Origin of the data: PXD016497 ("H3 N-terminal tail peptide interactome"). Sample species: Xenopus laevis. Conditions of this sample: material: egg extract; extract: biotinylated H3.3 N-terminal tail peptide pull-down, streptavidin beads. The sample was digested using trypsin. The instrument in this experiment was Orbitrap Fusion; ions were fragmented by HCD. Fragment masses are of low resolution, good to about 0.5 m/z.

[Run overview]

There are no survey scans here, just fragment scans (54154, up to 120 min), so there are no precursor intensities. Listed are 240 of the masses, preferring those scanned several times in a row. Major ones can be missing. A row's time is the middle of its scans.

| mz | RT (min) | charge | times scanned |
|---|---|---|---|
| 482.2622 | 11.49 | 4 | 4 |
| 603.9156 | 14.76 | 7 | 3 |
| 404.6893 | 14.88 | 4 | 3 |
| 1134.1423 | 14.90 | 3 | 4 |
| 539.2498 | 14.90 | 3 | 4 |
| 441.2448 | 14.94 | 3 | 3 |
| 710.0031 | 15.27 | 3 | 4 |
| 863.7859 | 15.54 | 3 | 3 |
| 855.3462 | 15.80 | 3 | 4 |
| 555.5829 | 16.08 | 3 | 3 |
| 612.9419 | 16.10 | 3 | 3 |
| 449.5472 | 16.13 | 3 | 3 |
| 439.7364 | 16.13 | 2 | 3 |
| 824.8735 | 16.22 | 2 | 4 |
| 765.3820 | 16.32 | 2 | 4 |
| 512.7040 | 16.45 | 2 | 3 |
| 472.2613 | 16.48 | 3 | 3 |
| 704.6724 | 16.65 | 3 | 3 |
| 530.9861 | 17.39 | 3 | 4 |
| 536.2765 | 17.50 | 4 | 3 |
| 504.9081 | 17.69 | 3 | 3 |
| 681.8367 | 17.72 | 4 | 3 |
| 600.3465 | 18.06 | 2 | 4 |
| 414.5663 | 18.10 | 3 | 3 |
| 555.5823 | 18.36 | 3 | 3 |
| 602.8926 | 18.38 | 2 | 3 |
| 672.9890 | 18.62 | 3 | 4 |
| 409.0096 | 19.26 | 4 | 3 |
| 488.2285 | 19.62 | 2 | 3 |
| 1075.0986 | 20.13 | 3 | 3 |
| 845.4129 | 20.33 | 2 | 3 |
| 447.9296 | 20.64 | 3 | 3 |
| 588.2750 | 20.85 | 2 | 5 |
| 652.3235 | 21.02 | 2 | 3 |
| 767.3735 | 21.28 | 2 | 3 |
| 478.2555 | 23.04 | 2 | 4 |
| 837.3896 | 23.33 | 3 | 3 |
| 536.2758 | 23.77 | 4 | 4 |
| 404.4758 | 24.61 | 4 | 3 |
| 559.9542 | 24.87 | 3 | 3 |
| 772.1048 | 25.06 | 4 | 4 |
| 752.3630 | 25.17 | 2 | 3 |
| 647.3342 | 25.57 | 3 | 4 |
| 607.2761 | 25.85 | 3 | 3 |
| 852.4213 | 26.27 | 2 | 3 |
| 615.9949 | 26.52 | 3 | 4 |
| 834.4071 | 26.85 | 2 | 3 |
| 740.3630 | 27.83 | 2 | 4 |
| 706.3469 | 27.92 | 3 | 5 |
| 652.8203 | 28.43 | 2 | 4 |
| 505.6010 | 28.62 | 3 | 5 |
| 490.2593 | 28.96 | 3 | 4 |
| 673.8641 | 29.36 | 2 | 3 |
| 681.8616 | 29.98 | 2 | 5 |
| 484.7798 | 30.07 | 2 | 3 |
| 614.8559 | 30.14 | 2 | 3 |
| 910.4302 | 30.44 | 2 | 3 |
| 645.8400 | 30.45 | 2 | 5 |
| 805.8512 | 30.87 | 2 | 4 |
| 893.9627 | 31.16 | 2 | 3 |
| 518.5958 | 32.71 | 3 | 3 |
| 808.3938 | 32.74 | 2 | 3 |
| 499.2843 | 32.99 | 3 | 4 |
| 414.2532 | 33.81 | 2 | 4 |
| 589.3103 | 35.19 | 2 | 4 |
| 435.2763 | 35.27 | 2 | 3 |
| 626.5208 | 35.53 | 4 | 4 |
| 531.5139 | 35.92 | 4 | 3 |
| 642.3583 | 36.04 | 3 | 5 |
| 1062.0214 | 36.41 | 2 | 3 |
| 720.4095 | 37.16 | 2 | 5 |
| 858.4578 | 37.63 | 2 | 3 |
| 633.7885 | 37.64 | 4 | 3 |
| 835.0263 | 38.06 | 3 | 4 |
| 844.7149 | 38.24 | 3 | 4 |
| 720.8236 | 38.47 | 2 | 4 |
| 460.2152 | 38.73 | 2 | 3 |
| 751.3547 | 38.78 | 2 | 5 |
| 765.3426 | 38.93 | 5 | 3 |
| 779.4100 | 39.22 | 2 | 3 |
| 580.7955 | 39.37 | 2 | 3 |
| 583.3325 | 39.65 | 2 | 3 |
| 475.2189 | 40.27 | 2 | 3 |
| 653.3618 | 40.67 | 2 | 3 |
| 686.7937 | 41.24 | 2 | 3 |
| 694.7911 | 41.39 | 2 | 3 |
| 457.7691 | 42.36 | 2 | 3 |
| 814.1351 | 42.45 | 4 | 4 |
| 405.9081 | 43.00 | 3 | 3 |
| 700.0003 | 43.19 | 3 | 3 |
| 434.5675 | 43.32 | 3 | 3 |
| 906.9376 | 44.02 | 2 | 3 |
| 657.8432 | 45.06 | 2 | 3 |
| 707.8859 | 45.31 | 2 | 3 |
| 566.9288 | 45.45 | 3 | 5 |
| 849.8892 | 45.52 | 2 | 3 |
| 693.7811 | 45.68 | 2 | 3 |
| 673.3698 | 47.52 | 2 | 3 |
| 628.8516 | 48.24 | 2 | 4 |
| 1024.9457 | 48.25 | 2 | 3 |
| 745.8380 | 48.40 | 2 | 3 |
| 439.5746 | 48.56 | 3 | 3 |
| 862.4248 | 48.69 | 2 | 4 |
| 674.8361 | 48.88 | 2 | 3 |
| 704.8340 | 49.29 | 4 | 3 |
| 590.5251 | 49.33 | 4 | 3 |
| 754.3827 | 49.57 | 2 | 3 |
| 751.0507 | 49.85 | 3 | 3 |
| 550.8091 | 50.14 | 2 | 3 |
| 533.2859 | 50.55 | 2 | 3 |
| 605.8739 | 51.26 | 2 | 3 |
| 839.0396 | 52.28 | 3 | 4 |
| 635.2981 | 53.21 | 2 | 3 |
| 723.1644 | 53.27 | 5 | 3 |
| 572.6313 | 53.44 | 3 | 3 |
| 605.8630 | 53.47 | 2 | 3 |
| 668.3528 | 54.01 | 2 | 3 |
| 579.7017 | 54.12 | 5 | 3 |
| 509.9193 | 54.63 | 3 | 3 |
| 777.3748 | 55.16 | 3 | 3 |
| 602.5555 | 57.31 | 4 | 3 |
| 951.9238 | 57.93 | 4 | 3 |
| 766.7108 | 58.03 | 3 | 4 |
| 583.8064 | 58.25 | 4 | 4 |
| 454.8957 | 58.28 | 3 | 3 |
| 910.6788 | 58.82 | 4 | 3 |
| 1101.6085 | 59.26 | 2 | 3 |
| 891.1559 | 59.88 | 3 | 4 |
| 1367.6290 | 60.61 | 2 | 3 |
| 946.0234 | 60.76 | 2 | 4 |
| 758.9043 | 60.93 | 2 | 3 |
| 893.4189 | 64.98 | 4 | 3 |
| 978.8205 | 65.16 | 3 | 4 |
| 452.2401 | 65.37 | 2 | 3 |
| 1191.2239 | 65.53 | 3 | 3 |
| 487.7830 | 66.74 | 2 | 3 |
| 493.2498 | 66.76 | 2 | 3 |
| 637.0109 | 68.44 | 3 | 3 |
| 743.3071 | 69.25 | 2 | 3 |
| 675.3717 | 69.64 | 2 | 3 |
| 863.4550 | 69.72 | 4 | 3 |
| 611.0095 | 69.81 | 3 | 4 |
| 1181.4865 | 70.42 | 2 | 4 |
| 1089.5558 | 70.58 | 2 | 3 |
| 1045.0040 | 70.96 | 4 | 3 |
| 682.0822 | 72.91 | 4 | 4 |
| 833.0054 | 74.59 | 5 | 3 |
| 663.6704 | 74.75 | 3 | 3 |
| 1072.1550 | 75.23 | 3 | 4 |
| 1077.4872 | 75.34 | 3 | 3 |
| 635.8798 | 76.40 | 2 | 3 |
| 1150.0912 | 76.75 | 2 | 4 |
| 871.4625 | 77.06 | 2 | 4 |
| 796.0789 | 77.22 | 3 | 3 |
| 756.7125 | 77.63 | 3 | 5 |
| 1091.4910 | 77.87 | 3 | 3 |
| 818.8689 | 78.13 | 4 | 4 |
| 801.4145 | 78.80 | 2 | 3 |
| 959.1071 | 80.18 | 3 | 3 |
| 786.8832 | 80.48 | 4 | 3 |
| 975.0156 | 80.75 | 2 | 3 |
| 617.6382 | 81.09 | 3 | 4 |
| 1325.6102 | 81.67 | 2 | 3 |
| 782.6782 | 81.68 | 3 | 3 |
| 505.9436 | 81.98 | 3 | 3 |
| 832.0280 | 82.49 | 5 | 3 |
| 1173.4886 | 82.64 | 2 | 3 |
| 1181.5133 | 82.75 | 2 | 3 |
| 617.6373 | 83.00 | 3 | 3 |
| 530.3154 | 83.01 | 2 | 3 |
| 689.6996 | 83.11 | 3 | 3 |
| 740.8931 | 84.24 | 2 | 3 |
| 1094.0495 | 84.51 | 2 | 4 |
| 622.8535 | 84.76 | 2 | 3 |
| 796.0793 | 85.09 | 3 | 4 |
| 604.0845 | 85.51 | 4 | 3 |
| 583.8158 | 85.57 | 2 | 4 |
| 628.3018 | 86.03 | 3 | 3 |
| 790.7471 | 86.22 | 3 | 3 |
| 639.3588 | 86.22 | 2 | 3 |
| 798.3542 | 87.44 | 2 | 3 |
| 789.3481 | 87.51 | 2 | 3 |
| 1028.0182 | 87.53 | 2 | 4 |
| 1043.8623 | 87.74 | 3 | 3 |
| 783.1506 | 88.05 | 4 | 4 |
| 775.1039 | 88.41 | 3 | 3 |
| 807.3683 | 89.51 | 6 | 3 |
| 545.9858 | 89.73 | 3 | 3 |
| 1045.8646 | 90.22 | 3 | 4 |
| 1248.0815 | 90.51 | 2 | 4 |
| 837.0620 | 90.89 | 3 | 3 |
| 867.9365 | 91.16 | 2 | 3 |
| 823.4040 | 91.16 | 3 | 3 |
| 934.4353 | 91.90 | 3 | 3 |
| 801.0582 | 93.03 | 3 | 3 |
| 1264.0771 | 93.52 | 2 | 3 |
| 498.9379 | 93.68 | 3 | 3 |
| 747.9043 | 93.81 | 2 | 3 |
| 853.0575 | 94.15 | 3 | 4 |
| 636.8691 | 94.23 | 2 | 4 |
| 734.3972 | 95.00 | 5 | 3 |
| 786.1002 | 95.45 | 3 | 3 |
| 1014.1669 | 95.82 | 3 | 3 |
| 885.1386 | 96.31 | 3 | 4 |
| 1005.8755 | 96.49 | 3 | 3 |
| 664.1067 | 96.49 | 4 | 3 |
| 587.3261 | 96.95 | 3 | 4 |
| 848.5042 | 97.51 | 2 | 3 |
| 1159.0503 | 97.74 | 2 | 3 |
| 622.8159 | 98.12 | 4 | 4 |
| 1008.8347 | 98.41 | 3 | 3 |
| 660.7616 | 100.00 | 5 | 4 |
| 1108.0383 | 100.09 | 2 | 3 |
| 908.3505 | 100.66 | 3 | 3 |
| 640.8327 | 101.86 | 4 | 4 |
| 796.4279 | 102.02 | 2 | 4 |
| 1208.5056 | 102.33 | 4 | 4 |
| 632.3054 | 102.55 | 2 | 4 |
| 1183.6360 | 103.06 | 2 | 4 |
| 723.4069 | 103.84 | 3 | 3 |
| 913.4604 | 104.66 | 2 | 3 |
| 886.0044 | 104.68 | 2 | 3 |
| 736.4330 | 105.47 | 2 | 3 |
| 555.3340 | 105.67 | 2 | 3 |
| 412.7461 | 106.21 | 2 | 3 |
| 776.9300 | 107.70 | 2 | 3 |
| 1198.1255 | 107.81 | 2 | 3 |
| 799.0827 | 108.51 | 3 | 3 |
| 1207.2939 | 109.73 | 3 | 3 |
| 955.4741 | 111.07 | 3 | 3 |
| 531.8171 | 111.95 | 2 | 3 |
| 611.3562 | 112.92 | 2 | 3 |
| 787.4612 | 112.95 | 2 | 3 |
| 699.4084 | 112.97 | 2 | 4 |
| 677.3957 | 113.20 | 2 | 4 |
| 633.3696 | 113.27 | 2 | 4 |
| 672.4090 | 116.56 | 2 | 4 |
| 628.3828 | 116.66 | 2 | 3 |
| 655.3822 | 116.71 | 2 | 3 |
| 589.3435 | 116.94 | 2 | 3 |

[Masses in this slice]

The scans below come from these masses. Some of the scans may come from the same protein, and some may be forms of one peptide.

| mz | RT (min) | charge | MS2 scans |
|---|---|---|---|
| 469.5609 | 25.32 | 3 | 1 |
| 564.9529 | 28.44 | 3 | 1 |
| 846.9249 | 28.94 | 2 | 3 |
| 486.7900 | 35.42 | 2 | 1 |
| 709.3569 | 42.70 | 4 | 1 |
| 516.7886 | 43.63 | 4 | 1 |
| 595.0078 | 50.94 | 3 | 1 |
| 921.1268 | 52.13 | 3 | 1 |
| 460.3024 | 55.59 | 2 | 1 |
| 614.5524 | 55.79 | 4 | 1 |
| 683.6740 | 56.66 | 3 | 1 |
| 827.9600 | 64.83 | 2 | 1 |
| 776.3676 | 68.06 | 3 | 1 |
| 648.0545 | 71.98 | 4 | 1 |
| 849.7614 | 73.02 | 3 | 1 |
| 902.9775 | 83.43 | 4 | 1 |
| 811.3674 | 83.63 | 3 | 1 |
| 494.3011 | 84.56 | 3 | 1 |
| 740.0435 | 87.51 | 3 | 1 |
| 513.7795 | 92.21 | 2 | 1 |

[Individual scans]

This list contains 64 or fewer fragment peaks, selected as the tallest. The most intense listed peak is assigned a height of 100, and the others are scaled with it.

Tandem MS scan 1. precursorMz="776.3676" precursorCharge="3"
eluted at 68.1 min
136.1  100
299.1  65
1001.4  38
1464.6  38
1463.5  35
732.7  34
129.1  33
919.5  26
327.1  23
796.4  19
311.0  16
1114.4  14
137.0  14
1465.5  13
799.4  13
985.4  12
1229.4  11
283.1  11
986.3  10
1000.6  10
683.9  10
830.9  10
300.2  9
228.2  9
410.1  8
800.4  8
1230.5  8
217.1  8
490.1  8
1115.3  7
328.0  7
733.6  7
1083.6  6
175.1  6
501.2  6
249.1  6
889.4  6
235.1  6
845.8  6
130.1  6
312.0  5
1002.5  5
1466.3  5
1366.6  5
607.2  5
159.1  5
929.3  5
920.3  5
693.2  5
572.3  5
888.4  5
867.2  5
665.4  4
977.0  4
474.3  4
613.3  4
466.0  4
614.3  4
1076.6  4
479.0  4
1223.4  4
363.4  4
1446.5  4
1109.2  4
Matches:
* YYYFVKPHDEWGLQYYR	firm
Protein: Uncharacterized protein (XELAEV_18044446mg, A0A974H3D2)
Identified fragments: 136.1: Y immonium, 299.1: a2, 1001.4: y15^2+, 1464.6: y11 isotope, 1463.5: y11, 732.7: y11^2+, 919.5: y14^2+, 327.1: b2, 796.4: y12^2+, 1114.4: y8, 799.4: y6, 985.4: y7, 1229.4: y9, 683.9: y10^2+, 800.4: y6 isotope, 1230.5: y9 isotope, 490.1: b3, 1115.3: y8 isotope, 175.1: y1, 501.2: y3, 845.8: y13^2+, 1366.6: y10, 159.1: W immonium, 1446.5: y11-NH3

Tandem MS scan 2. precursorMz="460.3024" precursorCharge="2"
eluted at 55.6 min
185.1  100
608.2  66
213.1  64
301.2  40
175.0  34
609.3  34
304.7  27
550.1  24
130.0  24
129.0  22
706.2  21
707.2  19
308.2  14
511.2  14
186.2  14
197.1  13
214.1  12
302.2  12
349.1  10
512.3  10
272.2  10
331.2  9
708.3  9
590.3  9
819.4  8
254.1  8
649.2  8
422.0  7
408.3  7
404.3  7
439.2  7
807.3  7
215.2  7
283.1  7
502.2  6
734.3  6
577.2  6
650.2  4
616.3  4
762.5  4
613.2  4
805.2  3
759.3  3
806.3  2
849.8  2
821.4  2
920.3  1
Matches:
* IVVPPLPGK	good
Protein: PX domain-containing protein (XELAEV_18038681mg, A0A974H7I7)
Identified fragments: 185.1: a2, 608.2: y6, 213.1: b2, 301.2: y3, 609.3: y6 isotope, 304.7: y6^2+, 130.0: y1-NH3, 129.0: y1-H2O, 511.2: y5, 590.3: y6-H2O, 283.1: y3-H2O

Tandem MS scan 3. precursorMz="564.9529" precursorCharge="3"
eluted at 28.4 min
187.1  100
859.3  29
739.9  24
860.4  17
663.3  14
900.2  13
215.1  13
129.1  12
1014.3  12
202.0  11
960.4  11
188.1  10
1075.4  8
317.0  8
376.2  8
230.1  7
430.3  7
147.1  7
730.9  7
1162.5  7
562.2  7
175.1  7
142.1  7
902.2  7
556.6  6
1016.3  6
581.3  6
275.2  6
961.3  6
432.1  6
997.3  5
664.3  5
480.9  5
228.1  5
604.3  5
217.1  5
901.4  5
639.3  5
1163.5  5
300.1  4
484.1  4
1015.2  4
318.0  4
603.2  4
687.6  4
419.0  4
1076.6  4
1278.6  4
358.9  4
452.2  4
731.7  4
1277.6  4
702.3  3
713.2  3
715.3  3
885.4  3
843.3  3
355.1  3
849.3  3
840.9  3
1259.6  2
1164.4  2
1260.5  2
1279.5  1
Matches:
* TISNDSDTPVTWTKK	firm
Protein: Uncharacterized protein (XELAEV_18044446mg, A0A974H3D2)
Identified fragments: 187.1: a2, 859.3: y7, 739.9: y13^2+, 860.4: y7 isotope, 663.3: y5, 215.1: b2, 129.1: y1-H2O or y2-H2O^2+, 960.4: y8, 1075.4: y9, 376.2: y3, 430.3: y7^2+, 147.1: y1, 1162.5: y10, 562.2: y4, 275.2: y2, 961.3: y8 isotope, 664.3: y5 isotope, 480.9: y8^2+, 639.3: y11^2+, 1163.5: y10 isotope, 1076.6: y9 isotope, 1277.6: y11

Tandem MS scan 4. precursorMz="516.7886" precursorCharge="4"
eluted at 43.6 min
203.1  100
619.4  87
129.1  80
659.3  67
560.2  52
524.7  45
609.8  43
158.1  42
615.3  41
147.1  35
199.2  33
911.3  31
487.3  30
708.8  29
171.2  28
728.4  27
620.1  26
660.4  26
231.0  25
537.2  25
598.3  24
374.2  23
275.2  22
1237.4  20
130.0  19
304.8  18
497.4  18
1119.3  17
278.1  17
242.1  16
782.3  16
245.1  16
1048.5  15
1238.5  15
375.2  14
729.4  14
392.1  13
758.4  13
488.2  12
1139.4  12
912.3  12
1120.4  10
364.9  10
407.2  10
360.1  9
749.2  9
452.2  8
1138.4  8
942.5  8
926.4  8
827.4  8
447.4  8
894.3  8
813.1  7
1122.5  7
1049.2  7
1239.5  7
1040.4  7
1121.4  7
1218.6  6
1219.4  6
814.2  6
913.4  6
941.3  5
Matches:
* VGKDHVLEDEDVIQIVKK	firm
Protein: Developmentally-regulated GTP-binding protein 1 (drg1, P43690)
Identified fragments: 619.4: b11^2+, 129.1: a2 or y1-H2O, 615.3: y5, 147.1: y1, 487.3: y4, 728.4: y6, 537.2: b5, 598.3: y5-NH3, 374.2: y3, 275.2: y2, 1237.4: b11, 497.4: b9^2+, 1238.5: b11 isotope, 729.4: y6 isotope, 488.2: y4 isotope, 364.9: y6^2+, 749.2: b7, 942.5: y8, 827.4: y7, 1122.5: b10

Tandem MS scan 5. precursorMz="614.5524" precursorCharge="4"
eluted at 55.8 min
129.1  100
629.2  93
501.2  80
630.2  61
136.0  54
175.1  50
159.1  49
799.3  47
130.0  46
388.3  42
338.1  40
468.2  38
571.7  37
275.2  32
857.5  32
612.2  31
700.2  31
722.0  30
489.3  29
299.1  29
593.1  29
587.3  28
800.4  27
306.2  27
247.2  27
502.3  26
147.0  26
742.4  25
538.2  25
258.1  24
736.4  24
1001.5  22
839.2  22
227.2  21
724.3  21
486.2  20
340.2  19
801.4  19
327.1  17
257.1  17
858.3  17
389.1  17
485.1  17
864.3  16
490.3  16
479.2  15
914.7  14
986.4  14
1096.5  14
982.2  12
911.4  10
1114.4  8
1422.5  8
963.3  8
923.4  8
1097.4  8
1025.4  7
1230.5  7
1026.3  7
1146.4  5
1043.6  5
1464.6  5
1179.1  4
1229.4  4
Compared with scan 1, the neutral mass is about 128.10 Da heavier. The peaks in common include that scan's y1, y3, y6, y8 and y9.
Matches:
* KYYYFVKPHDEWGLQYYR	firm
Protein: Uncharacterized protein (XELAEV_18044446mg, A0A974H3D2)
Identified fragments: 629.2: y4, 501.2: y3, 136.0: Y immonium, 175.1: y1, 159.1: W immonium, 799.3: y6, 338.1: y2, 857.5: b13^2+, 722.0: y16^3+, 800.4: y6 isotope, 502.3: y3 isotope, 147.0: b2^2+, 742.4: y5, 724.3: y5-H2O, 864.3: b6, 1096.5: y8-H2O, 1114.4: y8, 1229.4: y9

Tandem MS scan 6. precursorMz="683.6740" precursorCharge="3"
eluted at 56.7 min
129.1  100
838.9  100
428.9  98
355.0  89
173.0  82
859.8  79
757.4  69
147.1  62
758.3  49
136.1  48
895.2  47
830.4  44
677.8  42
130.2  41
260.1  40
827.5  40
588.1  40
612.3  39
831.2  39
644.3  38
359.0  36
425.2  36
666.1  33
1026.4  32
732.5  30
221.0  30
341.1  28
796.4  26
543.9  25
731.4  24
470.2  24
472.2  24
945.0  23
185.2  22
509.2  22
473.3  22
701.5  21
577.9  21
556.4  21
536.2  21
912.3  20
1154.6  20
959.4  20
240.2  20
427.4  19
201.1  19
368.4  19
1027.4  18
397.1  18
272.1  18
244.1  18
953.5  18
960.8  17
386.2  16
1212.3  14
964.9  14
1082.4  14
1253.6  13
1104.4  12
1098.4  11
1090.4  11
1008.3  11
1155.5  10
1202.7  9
Matches:
* DGDHYVAHKDDLFYIIK	firm
Protein: Uncharacterized protein (XELAEV_18044446mg, A0A974H3D2)
Identified fragments: 129.1: y1-H2O, 838.9: b14^2+, 173.0: b2, 757.4: b13^2+, 147.1: y1, 136.1: Y immonium, 895.2: b8 or b15^2+, 677.8: parent-H2O^3+, 260.1: y2 or a3, 588.1: b5, 425.2: b4, 1026.4: y8, 796.4: y6, 731.4: y12^2+, 577.9: y9^2+, 536.2: y4, 1154.6: y9, 1027.4: y8 isotope, 397.1: a4, 1253.6: b11, 1155.5: y9 isotope

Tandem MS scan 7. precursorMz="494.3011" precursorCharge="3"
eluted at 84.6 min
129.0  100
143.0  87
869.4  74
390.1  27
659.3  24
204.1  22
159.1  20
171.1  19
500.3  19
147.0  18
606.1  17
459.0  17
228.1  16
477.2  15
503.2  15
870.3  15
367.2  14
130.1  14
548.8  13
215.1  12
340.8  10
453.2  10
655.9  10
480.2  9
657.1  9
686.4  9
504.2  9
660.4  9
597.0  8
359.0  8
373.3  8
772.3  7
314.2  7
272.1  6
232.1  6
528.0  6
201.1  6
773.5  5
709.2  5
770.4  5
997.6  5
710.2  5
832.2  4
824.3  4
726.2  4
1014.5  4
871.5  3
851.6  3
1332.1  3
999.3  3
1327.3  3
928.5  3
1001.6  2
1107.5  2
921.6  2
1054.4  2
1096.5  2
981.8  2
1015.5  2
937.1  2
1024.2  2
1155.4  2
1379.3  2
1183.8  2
Matches:
* GLVDVKPLGVIWGK	firm
Protein: Ubiquitin-like domain-containing CTD phosphatase 1 (ublcp1, Q641F1)
Identified fragments: 129.0: y1-H2O, 143.0: a2, 869.4: y8, 390.1: y3, 659.3: y6, 204.1: y2, 159.1: W immonium, 171.1: b2, 147.0: y1, 606.1: y11^2+, 503.2: y4, 870.3: y8 isotope, 367.2: b4-H2O, 548.8: y10^2+, 655.9: y12^2+, 660.4: y6 isotope, 772.3: y7, 997.6: y9

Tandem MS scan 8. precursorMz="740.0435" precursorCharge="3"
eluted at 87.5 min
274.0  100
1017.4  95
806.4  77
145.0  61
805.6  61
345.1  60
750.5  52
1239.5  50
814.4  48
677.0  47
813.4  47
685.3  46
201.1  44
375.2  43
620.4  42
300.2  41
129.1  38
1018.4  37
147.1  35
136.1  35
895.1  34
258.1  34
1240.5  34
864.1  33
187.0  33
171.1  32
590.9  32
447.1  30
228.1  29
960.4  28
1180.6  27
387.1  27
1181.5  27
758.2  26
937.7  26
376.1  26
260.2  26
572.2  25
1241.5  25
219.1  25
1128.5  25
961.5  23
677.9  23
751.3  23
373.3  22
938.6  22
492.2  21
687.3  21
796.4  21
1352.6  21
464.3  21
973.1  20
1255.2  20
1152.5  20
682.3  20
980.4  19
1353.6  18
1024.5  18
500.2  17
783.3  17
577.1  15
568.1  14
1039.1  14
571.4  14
Matches:
* SGEAFVQFLSQEHADQALLK	firm
Protein: G-rich sequence factor 1 isoform X1 (grsf1.L, A0A8J1LUL8)
Identified fragments: 274.0: b3, 145.0: b2, 345.1: b4, 750.5: y13^2+, 1239.5: y11, 814.4: y14^2+, 677.0: y12^2+, 620.4: y11^2+, 129.1: y1-H2O, 147.1: y1, 1240.5: y11 isotope, 864.1: y15^2+, 937.7: y16^2+, 260.2: y2, 572.2: y5, 373.3: y3, 492.2: b5, 687.3: y6, 1352.6: y12, 973.1: y17^2+, 1152.5: y10, 980.4: b18^2+, 1353.6: y12 isotope, 1024.5: y9, 577.1: y10^2+

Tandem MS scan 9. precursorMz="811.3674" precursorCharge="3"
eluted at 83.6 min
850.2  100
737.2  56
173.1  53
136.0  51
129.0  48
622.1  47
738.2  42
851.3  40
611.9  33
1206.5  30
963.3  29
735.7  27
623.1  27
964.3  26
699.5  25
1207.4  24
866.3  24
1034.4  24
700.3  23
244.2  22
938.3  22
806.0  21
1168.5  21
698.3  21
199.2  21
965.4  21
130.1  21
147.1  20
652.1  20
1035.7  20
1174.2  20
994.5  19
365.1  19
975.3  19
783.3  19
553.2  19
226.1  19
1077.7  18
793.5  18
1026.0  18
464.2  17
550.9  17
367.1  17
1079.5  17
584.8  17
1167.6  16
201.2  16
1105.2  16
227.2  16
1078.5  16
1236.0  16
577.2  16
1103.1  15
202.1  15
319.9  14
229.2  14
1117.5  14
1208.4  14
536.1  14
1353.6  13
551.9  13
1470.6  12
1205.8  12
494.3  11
Matches:
* YGKDLGDESNFGDALLDAGESMK	firm
Protein: Endophilin-A2 (sh3gl1.S, A0A8J0U7U2)
Identified fragments: 850.2: y8, 737.2: y7, 136.0: Y immonium, 129.0: y1-H2O, 622.1: y6, 851.3: y8 isotope, 1206.5: y12, 963.3: y9, 735.7: b14^2+, 1207.4: y12 isotope, 1034.4: y10, 147.1: y1, 365.1: y3, 464.2: b4, 1079.5: b10, 577.2: b5, 1353.6: y13, 494.3: y4

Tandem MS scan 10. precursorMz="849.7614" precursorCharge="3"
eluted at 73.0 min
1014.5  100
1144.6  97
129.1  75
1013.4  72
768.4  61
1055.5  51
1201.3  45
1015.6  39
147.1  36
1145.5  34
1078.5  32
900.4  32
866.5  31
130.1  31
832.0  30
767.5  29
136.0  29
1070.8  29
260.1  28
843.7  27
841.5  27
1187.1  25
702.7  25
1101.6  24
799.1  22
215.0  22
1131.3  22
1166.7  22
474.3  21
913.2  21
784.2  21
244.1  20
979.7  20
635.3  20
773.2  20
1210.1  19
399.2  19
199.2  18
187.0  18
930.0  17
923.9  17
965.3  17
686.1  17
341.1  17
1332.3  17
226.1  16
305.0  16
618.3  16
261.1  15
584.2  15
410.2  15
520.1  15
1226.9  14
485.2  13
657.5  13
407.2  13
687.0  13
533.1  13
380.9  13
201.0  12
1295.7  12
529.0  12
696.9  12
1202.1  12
Matches:
* (ac)-ATLDAERVDPSQTESRNDLFLK	good
Protein: Histone-lysine N-methyltransferase EHMT1 (XELAEV_18041489mg, A0A974C3I2)
Identified fragments: 1014.5: b18^2+, 1144.6: b20^2+, 129.1: y1-H2O, 1013.4: b9, 1201.3: b21^2+, 147.1: y1, 900.4: b16^2+, 1070.8: b19^2+, 260.1: y2, 843.7: parent-H2O^3+, 1101.6: y19-H2O^2+, 799.1: b7, 215.0: b2, 635.3: y5, 187.0: a2, 618.3: y5-NH3, 520.1: y4, 407.2: y3

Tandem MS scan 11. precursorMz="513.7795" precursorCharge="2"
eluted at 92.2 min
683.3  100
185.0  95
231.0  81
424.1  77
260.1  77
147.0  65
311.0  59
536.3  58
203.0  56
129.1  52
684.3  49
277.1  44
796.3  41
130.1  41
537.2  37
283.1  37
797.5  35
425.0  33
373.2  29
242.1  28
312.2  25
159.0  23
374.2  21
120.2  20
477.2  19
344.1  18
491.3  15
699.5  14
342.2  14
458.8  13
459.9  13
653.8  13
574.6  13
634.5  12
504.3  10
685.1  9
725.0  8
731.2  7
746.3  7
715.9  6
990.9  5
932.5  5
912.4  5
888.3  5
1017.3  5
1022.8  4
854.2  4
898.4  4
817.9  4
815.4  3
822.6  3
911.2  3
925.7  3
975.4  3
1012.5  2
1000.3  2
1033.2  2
Compared with scan 6, this peptide measures about 1022.46 Da lighter. Shared peaks include that scan's y1, y4 and y6. Shifted by that mass: that scan's b11 to 231.0 (b2 here).
Matches:
* DDLFYIIK	firm
Protein: Uncharacterized protein (XELAEV_18044446mg, A0A974H3D2)
Identified fragments: 683.3: y5, 231.0: b2, 260.1: y2, 147.0: y1, 536.3: y4, 203.0: a2, 129.1: y1-H2O, 684.3: y5 isotope, 796.3: y6, 373.2: y3, 242.1: y2-H2O, 120.2: F immonium, 344.1: b3, 342.2: y5^2+

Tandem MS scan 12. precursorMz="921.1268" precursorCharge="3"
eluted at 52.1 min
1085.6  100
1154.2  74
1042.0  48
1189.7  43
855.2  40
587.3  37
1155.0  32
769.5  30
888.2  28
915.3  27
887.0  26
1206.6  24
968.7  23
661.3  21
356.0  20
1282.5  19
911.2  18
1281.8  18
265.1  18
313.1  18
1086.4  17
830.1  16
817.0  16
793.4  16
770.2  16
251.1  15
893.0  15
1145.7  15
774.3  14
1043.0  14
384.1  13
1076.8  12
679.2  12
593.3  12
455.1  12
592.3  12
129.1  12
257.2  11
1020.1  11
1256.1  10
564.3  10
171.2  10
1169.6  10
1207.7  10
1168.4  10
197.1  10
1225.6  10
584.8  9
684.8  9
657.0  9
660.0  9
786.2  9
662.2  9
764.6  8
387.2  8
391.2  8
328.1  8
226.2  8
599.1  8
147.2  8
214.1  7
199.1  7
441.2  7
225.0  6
Matches:
* VVNAAHSFYNGTTTLPISDEDRTPR	firm
Protein: GMP synthase [glutamine-hydrolyzing] (gmps.L, A0A1L8GAB6)
Identified fragments: 1085.6: y19^2+, 1154.2: y20^2+, 1042.0: y18^2+, 1189.7: y21^2+, 855.2: y23^3+, 888.2: y7 or y24^3+, 915.3: parent-H2O^3+, 887.0: y16^2+, 968.7: y17^2+, 661.3: b7-H2O, 1282.5: y23^2+, 265.1: y4^2+, 313.1: b3, 830.1: y15^2+, 384.1: b4, 679.2: b7, 593.3: y10^2+, 455.1: b5, 592.3: b6, 171.2: a2, 1225.6: y22^2+, 662.2: b7-H2O isotope, 387.2: y6^2+, 199.1: b2

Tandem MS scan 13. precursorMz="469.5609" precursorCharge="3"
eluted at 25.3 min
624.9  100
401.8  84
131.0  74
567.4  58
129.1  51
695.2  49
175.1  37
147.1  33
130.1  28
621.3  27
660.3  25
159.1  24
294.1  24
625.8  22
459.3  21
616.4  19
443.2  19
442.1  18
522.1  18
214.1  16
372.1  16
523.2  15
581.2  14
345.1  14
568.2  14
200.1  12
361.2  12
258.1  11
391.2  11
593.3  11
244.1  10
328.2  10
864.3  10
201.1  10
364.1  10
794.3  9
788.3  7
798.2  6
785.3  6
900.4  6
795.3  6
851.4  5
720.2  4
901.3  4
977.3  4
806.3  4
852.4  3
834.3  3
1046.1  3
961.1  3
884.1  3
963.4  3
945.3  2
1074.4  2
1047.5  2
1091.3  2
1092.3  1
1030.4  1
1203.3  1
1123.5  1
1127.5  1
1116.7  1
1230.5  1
Matches:
* SADSEDFRGPGLR	firm
Protein: Saccharopine dehydrogenase-like oxidoreductase (MGC84136, Q6GLY0)
Identified fragments: 624.9: y11^2+, 401.8: y7^2+, 131.0: a2, 567.4: y10^2+, 175.1: y1, 660.3: y12^2+, 159.1: b2, 294.1: b6-H2O^2+, 459.3: y8^2+, 442.1: y4, 345.1: y3, 361.2: b4, 328.2: y6^2+ or y3-NH3, 785.3: y7-NH3, 900.4: y8-NH3, 901.3: y8-NH3 isotope

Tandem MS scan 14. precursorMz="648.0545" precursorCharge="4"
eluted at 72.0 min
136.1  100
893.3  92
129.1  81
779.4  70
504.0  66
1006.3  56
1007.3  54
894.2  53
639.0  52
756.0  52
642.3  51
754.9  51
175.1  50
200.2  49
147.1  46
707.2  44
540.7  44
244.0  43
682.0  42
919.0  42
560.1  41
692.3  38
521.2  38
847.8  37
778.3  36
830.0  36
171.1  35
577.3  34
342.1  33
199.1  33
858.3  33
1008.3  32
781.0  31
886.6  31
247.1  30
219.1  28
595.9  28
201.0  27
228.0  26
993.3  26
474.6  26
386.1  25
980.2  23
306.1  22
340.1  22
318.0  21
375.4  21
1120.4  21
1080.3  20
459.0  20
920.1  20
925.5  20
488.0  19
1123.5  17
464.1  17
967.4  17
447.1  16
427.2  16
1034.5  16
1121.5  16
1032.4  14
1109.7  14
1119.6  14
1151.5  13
Matches:
* YGKDLGDESNFGDALLDAGESMKR as its M+1 isotope	firm
Protein: Endophilin-A2 (sh3gl1.S, A0A8J0U7U2)
Identified fragments: 136.1: Y immonium, 893.3: y8, 504.0: y14^3+ or y9^2+, 1006.3: y9 or y19^2+, 894.2: y8 isotope, 642.3: b12^2+, 175.1: y1, 707.2: y6, 682.0: y13^2+, 521.2: y4, 778.3: y7, 577.3: b5, 595.9: y11^2+, 375.4: b7^2+, 1120.4: y21^2+, 464.1: b4, 447.1: b4-NH3 or y8^2+, 1034.5: b20^2+, 1119.6: y10

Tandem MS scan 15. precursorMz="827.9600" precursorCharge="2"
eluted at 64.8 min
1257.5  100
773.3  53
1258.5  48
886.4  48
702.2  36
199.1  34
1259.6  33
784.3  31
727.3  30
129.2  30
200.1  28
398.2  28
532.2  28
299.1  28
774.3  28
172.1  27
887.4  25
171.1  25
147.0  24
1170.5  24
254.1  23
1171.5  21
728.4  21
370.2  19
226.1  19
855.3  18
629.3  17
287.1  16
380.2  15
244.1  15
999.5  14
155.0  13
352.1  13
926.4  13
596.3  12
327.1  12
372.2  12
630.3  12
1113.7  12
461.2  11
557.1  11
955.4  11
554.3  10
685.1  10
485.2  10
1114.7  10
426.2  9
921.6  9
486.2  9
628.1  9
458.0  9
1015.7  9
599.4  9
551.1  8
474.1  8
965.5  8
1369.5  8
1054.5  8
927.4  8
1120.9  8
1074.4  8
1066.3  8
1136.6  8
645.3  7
Matches:
* VVAQSGNIIAGIANEAK	firm
Protein: GMP synthase [glutamine-hydrolyzing] (gmps.L, A0A1L8GAB6)
Identified fragments: 1257.5: y13, 773.3: y8, 1258.5: y13 isotope, 886.4: y9, 702.2: y7, 199.1: b2, 398.2: b4, 532.2: y5, 774.3: y8 isotope, 887.4: y9 isotope, 171.1: a2, 147.0: y1, 1170.5: y12, 1171.5: y12 isotope, 370.2: a4, 629.3: y13^2+, 380.2: b4-H2O, 999.5: y10, 1113.7: y11, 461.2: y4, 557.1: y11^2+, 485.2: b5, 1114.7: y11 isotope, 645.3: y6

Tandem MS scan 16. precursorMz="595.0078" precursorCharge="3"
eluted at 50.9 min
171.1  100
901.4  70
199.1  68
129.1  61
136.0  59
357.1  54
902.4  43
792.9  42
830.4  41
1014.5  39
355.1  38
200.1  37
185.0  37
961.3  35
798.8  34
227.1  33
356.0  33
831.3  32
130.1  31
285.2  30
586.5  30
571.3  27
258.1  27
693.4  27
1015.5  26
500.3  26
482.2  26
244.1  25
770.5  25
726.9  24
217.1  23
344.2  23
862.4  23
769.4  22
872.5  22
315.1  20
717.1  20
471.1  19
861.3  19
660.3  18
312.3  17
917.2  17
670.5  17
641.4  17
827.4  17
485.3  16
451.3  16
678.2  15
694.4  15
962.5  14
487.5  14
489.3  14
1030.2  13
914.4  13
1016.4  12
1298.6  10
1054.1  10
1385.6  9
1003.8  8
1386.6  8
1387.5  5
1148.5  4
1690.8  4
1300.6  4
Relative to scan 15, the neutral mass is about 128.10 Da heavier. The peaks in common include scan 15's b2 and b5. Moved by the same mass: scan 15's y5 to 660.3 (y6 here), y7 to 830.4 (y8 here), y8 to 901.4 (y9 here), y9 to 1014.5 (y10 here), y12 to 1298.6 (y13 here).
Matches:
* VVAQSGNIIAGIANEAKK	good
Protein: GMP synthase [glutamine-hydrolyzing] (gmps.L, A0A1L8GAB6)
Identified fragments: 171.1: a2, 901.4: y9, 199.1: b2, 129.1: y1-H2O, 902.4: y9 isotope, 792.9: y16^2+, 830.4: y8, 1014.5: y10, 571.3: y5-H2O, 258.1: y2-NH3, 693.4: y14^2+, 1015.5: y10 isotope, 769.4: b8, 660.3: y6, 485.3: b5, 451.3: y9^2+, 1298.6: y13, 1385.6: y14, 1386.6: y14 isotope

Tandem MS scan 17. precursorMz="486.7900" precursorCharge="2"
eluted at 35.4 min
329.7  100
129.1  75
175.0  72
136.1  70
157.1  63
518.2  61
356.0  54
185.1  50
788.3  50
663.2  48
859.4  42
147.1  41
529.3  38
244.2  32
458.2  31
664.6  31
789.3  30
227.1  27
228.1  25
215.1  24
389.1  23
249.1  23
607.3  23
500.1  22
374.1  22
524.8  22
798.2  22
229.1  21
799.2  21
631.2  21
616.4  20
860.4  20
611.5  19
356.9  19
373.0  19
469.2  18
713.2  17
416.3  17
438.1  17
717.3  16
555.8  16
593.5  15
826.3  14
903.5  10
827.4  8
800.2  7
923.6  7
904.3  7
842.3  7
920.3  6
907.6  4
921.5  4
Matches:
* LAATENLIK	good
* IADLVSNLK	speculative
More than one sequence is compatible with the scan.
Protein: Myb-binding protein 1A-like protein (mybbp1a.L, A0A1L8HGB4)
Identified fragments for the leading candidate: 129.1: y1-H2O, 157.1: a2, 185.1: b2, 788.3: y7, 859.4: y8, 147.1: y1, 244.2: y4^2+, 789.3: y7 isotope, 616.4: y5, 860.4: y8 isotope, 373.0: y3, 713.2: b7, 717.3: y6, 826.3: b8, 827.4: b8 isotope, 842.3: y8-NH3

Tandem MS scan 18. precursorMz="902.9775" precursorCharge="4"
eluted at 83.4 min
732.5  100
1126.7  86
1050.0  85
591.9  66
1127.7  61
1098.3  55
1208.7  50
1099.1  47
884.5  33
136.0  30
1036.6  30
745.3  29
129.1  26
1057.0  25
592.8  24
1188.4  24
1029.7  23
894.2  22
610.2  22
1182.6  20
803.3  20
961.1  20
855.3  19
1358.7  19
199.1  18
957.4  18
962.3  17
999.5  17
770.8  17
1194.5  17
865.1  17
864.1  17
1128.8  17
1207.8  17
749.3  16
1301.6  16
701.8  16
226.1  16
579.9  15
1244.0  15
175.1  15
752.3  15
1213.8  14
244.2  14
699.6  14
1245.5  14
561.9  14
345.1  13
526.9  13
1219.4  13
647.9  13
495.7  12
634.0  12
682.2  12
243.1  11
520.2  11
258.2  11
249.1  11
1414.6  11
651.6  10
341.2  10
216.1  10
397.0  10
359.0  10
Matches:
* LLSKPQNLNDAYGPPSNFLEIDVRNPQTVGVGR	good
Protein: a variant or close relative of PX domain-containing protein (XELAEV_18038681mg, A0A974H7I7)
Identified fragments: 732.5: y20^3+, 1126.7: y21^2+, 1050.0: y19^2+, 591.9: y11^2+, 1098.3: y20^2+, 136.0: Y immonium, 1182.6: y11, 199.1: a2, 957.4: y17^2+, 1194.5: b11, 1301.6: y24^2+, 1244.0: y23^2+, 175.1: y1, 244.2: y5^2+, 1414.6: b13 or y26^2+, 359.0: y7^2+

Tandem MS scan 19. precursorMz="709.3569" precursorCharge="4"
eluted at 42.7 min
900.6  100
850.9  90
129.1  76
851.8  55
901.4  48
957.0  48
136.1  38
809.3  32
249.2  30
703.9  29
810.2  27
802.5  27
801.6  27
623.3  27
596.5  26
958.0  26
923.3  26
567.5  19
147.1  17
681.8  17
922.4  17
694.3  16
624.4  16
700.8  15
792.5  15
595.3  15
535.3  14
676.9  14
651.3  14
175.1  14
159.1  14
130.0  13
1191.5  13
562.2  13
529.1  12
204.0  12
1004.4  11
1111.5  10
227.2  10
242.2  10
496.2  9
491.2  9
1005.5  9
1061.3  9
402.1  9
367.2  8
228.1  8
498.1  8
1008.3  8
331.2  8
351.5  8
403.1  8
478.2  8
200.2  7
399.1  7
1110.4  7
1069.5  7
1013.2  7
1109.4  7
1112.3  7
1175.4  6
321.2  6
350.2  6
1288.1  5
Matches:
* AGTEVKDGQHRYDGSVVILDAGAQYGK	good
Protein: GMP synthase [glutamine-hydrolyzing] (gmps.L, A0A1L8GAB6)
Identified fragments: 900.6: b17^2+, 850.9: b16^2+, 129.1: b2, 957.0: b18^2+, 136.1: Y immonium, 809.3: y8, 801.6: b15^2+, 623.3: y6, 147.1: y1, 922.4: y9, 694.3: y7, 792.5: b15-H2O^2+, 204.0: y2, 1004.4: b19-H2O^2+, 367.2: y3, 331.2: a4, 478.2: y4-NH3, 350.2: y3-NH3

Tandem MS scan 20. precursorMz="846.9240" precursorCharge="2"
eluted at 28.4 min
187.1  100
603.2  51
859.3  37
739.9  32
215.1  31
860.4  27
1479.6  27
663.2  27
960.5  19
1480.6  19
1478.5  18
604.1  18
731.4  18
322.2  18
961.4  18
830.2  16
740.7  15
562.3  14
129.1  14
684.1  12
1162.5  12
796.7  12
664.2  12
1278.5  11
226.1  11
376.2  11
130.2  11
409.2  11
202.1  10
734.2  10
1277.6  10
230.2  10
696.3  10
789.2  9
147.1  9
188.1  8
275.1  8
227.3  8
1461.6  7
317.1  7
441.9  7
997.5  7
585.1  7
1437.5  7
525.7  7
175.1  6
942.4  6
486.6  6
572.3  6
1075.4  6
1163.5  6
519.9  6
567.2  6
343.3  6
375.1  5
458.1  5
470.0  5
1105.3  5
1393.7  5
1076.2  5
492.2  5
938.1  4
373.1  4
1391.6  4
The same neutral mass as scan 3, at another charge and at about the same time. Recurring here: scan 3's y4, y5, y7, y8, y9, y10, y11 and y13^2+.
Matches:
* TISNDSDTPVTWTKK	firm
Protein: Uncharacterized protein (XELAEV_18044446mg, A0A974H3D2)
Identified fragments: 187.1: a2, 859.3: y7, 739.9: y13^2+, 215.1: b2, 663.2: y5, 960.5: y8, 1478.5: y13, 562.3: y4, 1162.5: y10, 796.7: y14^2+, 664.2: y5 isotope, 376.2: y3, 1277.6: y11, 696.3: y12^2+, 147.1: y1, 275.1: y2, 1461.6: y13-NH3, 942.4: y8-H2O, 1075.4: y9, 1163.5: y10 isotope, 1076.2: y9 isotope, 1391.6: y12

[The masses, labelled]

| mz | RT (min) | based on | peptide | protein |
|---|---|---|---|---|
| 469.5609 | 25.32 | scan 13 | SADSEDFRGPGLR | Saccharopine dehydrogenase-like oxidoreductase (Q6GLY0) |
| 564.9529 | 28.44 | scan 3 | TISNDSDTPVTWTKK | Uncharacterized protein (A0A974H3D2) |
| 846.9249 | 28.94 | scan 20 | TISNDSDTPVTWTKK | Uncharacterized protein (A0A974H3D2) |
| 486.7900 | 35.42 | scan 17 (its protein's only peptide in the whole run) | LAATENLIK | mybbp1a.L (rests on one peptide) |
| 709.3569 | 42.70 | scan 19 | AGTEVKDGQHRYDGSVVILDAGAQYGK | gmps.L |
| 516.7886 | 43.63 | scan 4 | VGKDHVLEDEDVIQIVKK | drg1 |
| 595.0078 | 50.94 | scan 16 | VVAQSGNIIAGIANEAKK | gmps.L |
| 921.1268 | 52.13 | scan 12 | VVNAAHSFYNGTTTLPISDEDRTPR | gmps.L |
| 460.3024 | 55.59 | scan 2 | IVVPPLPGK | PX domain-containing protein (A0A974H7I7) |
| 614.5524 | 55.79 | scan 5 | KYYYFVKPHDEWGLQYYR | Uncharacterized protein (A0A974H3D2) |
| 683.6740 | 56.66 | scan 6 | DGDHYVAHKDDLFYIIK | Uncharacterized protein (A0A974H3D2) |
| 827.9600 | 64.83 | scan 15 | VVAQSGNIIAGIANEAK | gmps.L |
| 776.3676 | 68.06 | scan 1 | YYYFVKPHDEWGLQYYR | Uncharacterized protein (A0A974H3D2) |
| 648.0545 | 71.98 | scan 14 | YGKDLGDESNFGDALLDAGESMKR as its M+1 isotope | sh3gl1.S |
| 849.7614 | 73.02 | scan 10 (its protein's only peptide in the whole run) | (ac)-ATLDAERVDPSQTESRNDLFLK | Histone-lysine N-methyltransferase EHMT1 (A0A974C3I2) (rests on one peptide) |
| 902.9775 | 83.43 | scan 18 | LLSKPQNLNDAYGPPSNFLEIDVRNPQTVGVGR | a variant or close relative of PX domain-containing protein (A0A974H7I7) |
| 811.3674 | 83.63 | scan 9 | YGKDLGDESNFGDALLDAGESMK | sh3gl1.S |
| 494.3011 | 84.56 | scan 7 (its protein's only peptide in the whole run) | GLVDVKPLGVIWGK | ublcp1 (rests on one peptide) |
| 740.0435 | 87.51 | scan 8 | SGEAFVQFLSQEHADQALLK | grsf1.L |
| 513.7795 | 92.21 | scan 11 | DDLFYIIK | Uncharacterized protein (A0A974H3D2) |

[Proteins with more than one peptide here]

- Scans 1, 3, 5, 6, 11 and 20: 5 peptides of Uncharacterized protein (XELAEV_18044446mg, A0A974H3D2). These scans cover residues 55-71, 151-168 and 211-225 of its 341 residues.
- Scans 2 and 18: 2 peptides of PX domain-containing protein (XELAEV_18038681mg, A0A974H7I7) or of its close relatives.
- Scans 9 and 14: 2 peptides of Endophilin-A2 (sh3gl1.S, A0A8J0U7U2). These scans cover residues 103-126 of its 369 residues.
- Scans 12, 15, 16 and 19: 4 peptides of GMP synthase [glutamine-hydrolyzing] (gmps.L, A0A1L8GAB6). These scans cover residues 79-105, 232-249 and 362-386 of its 759 residues.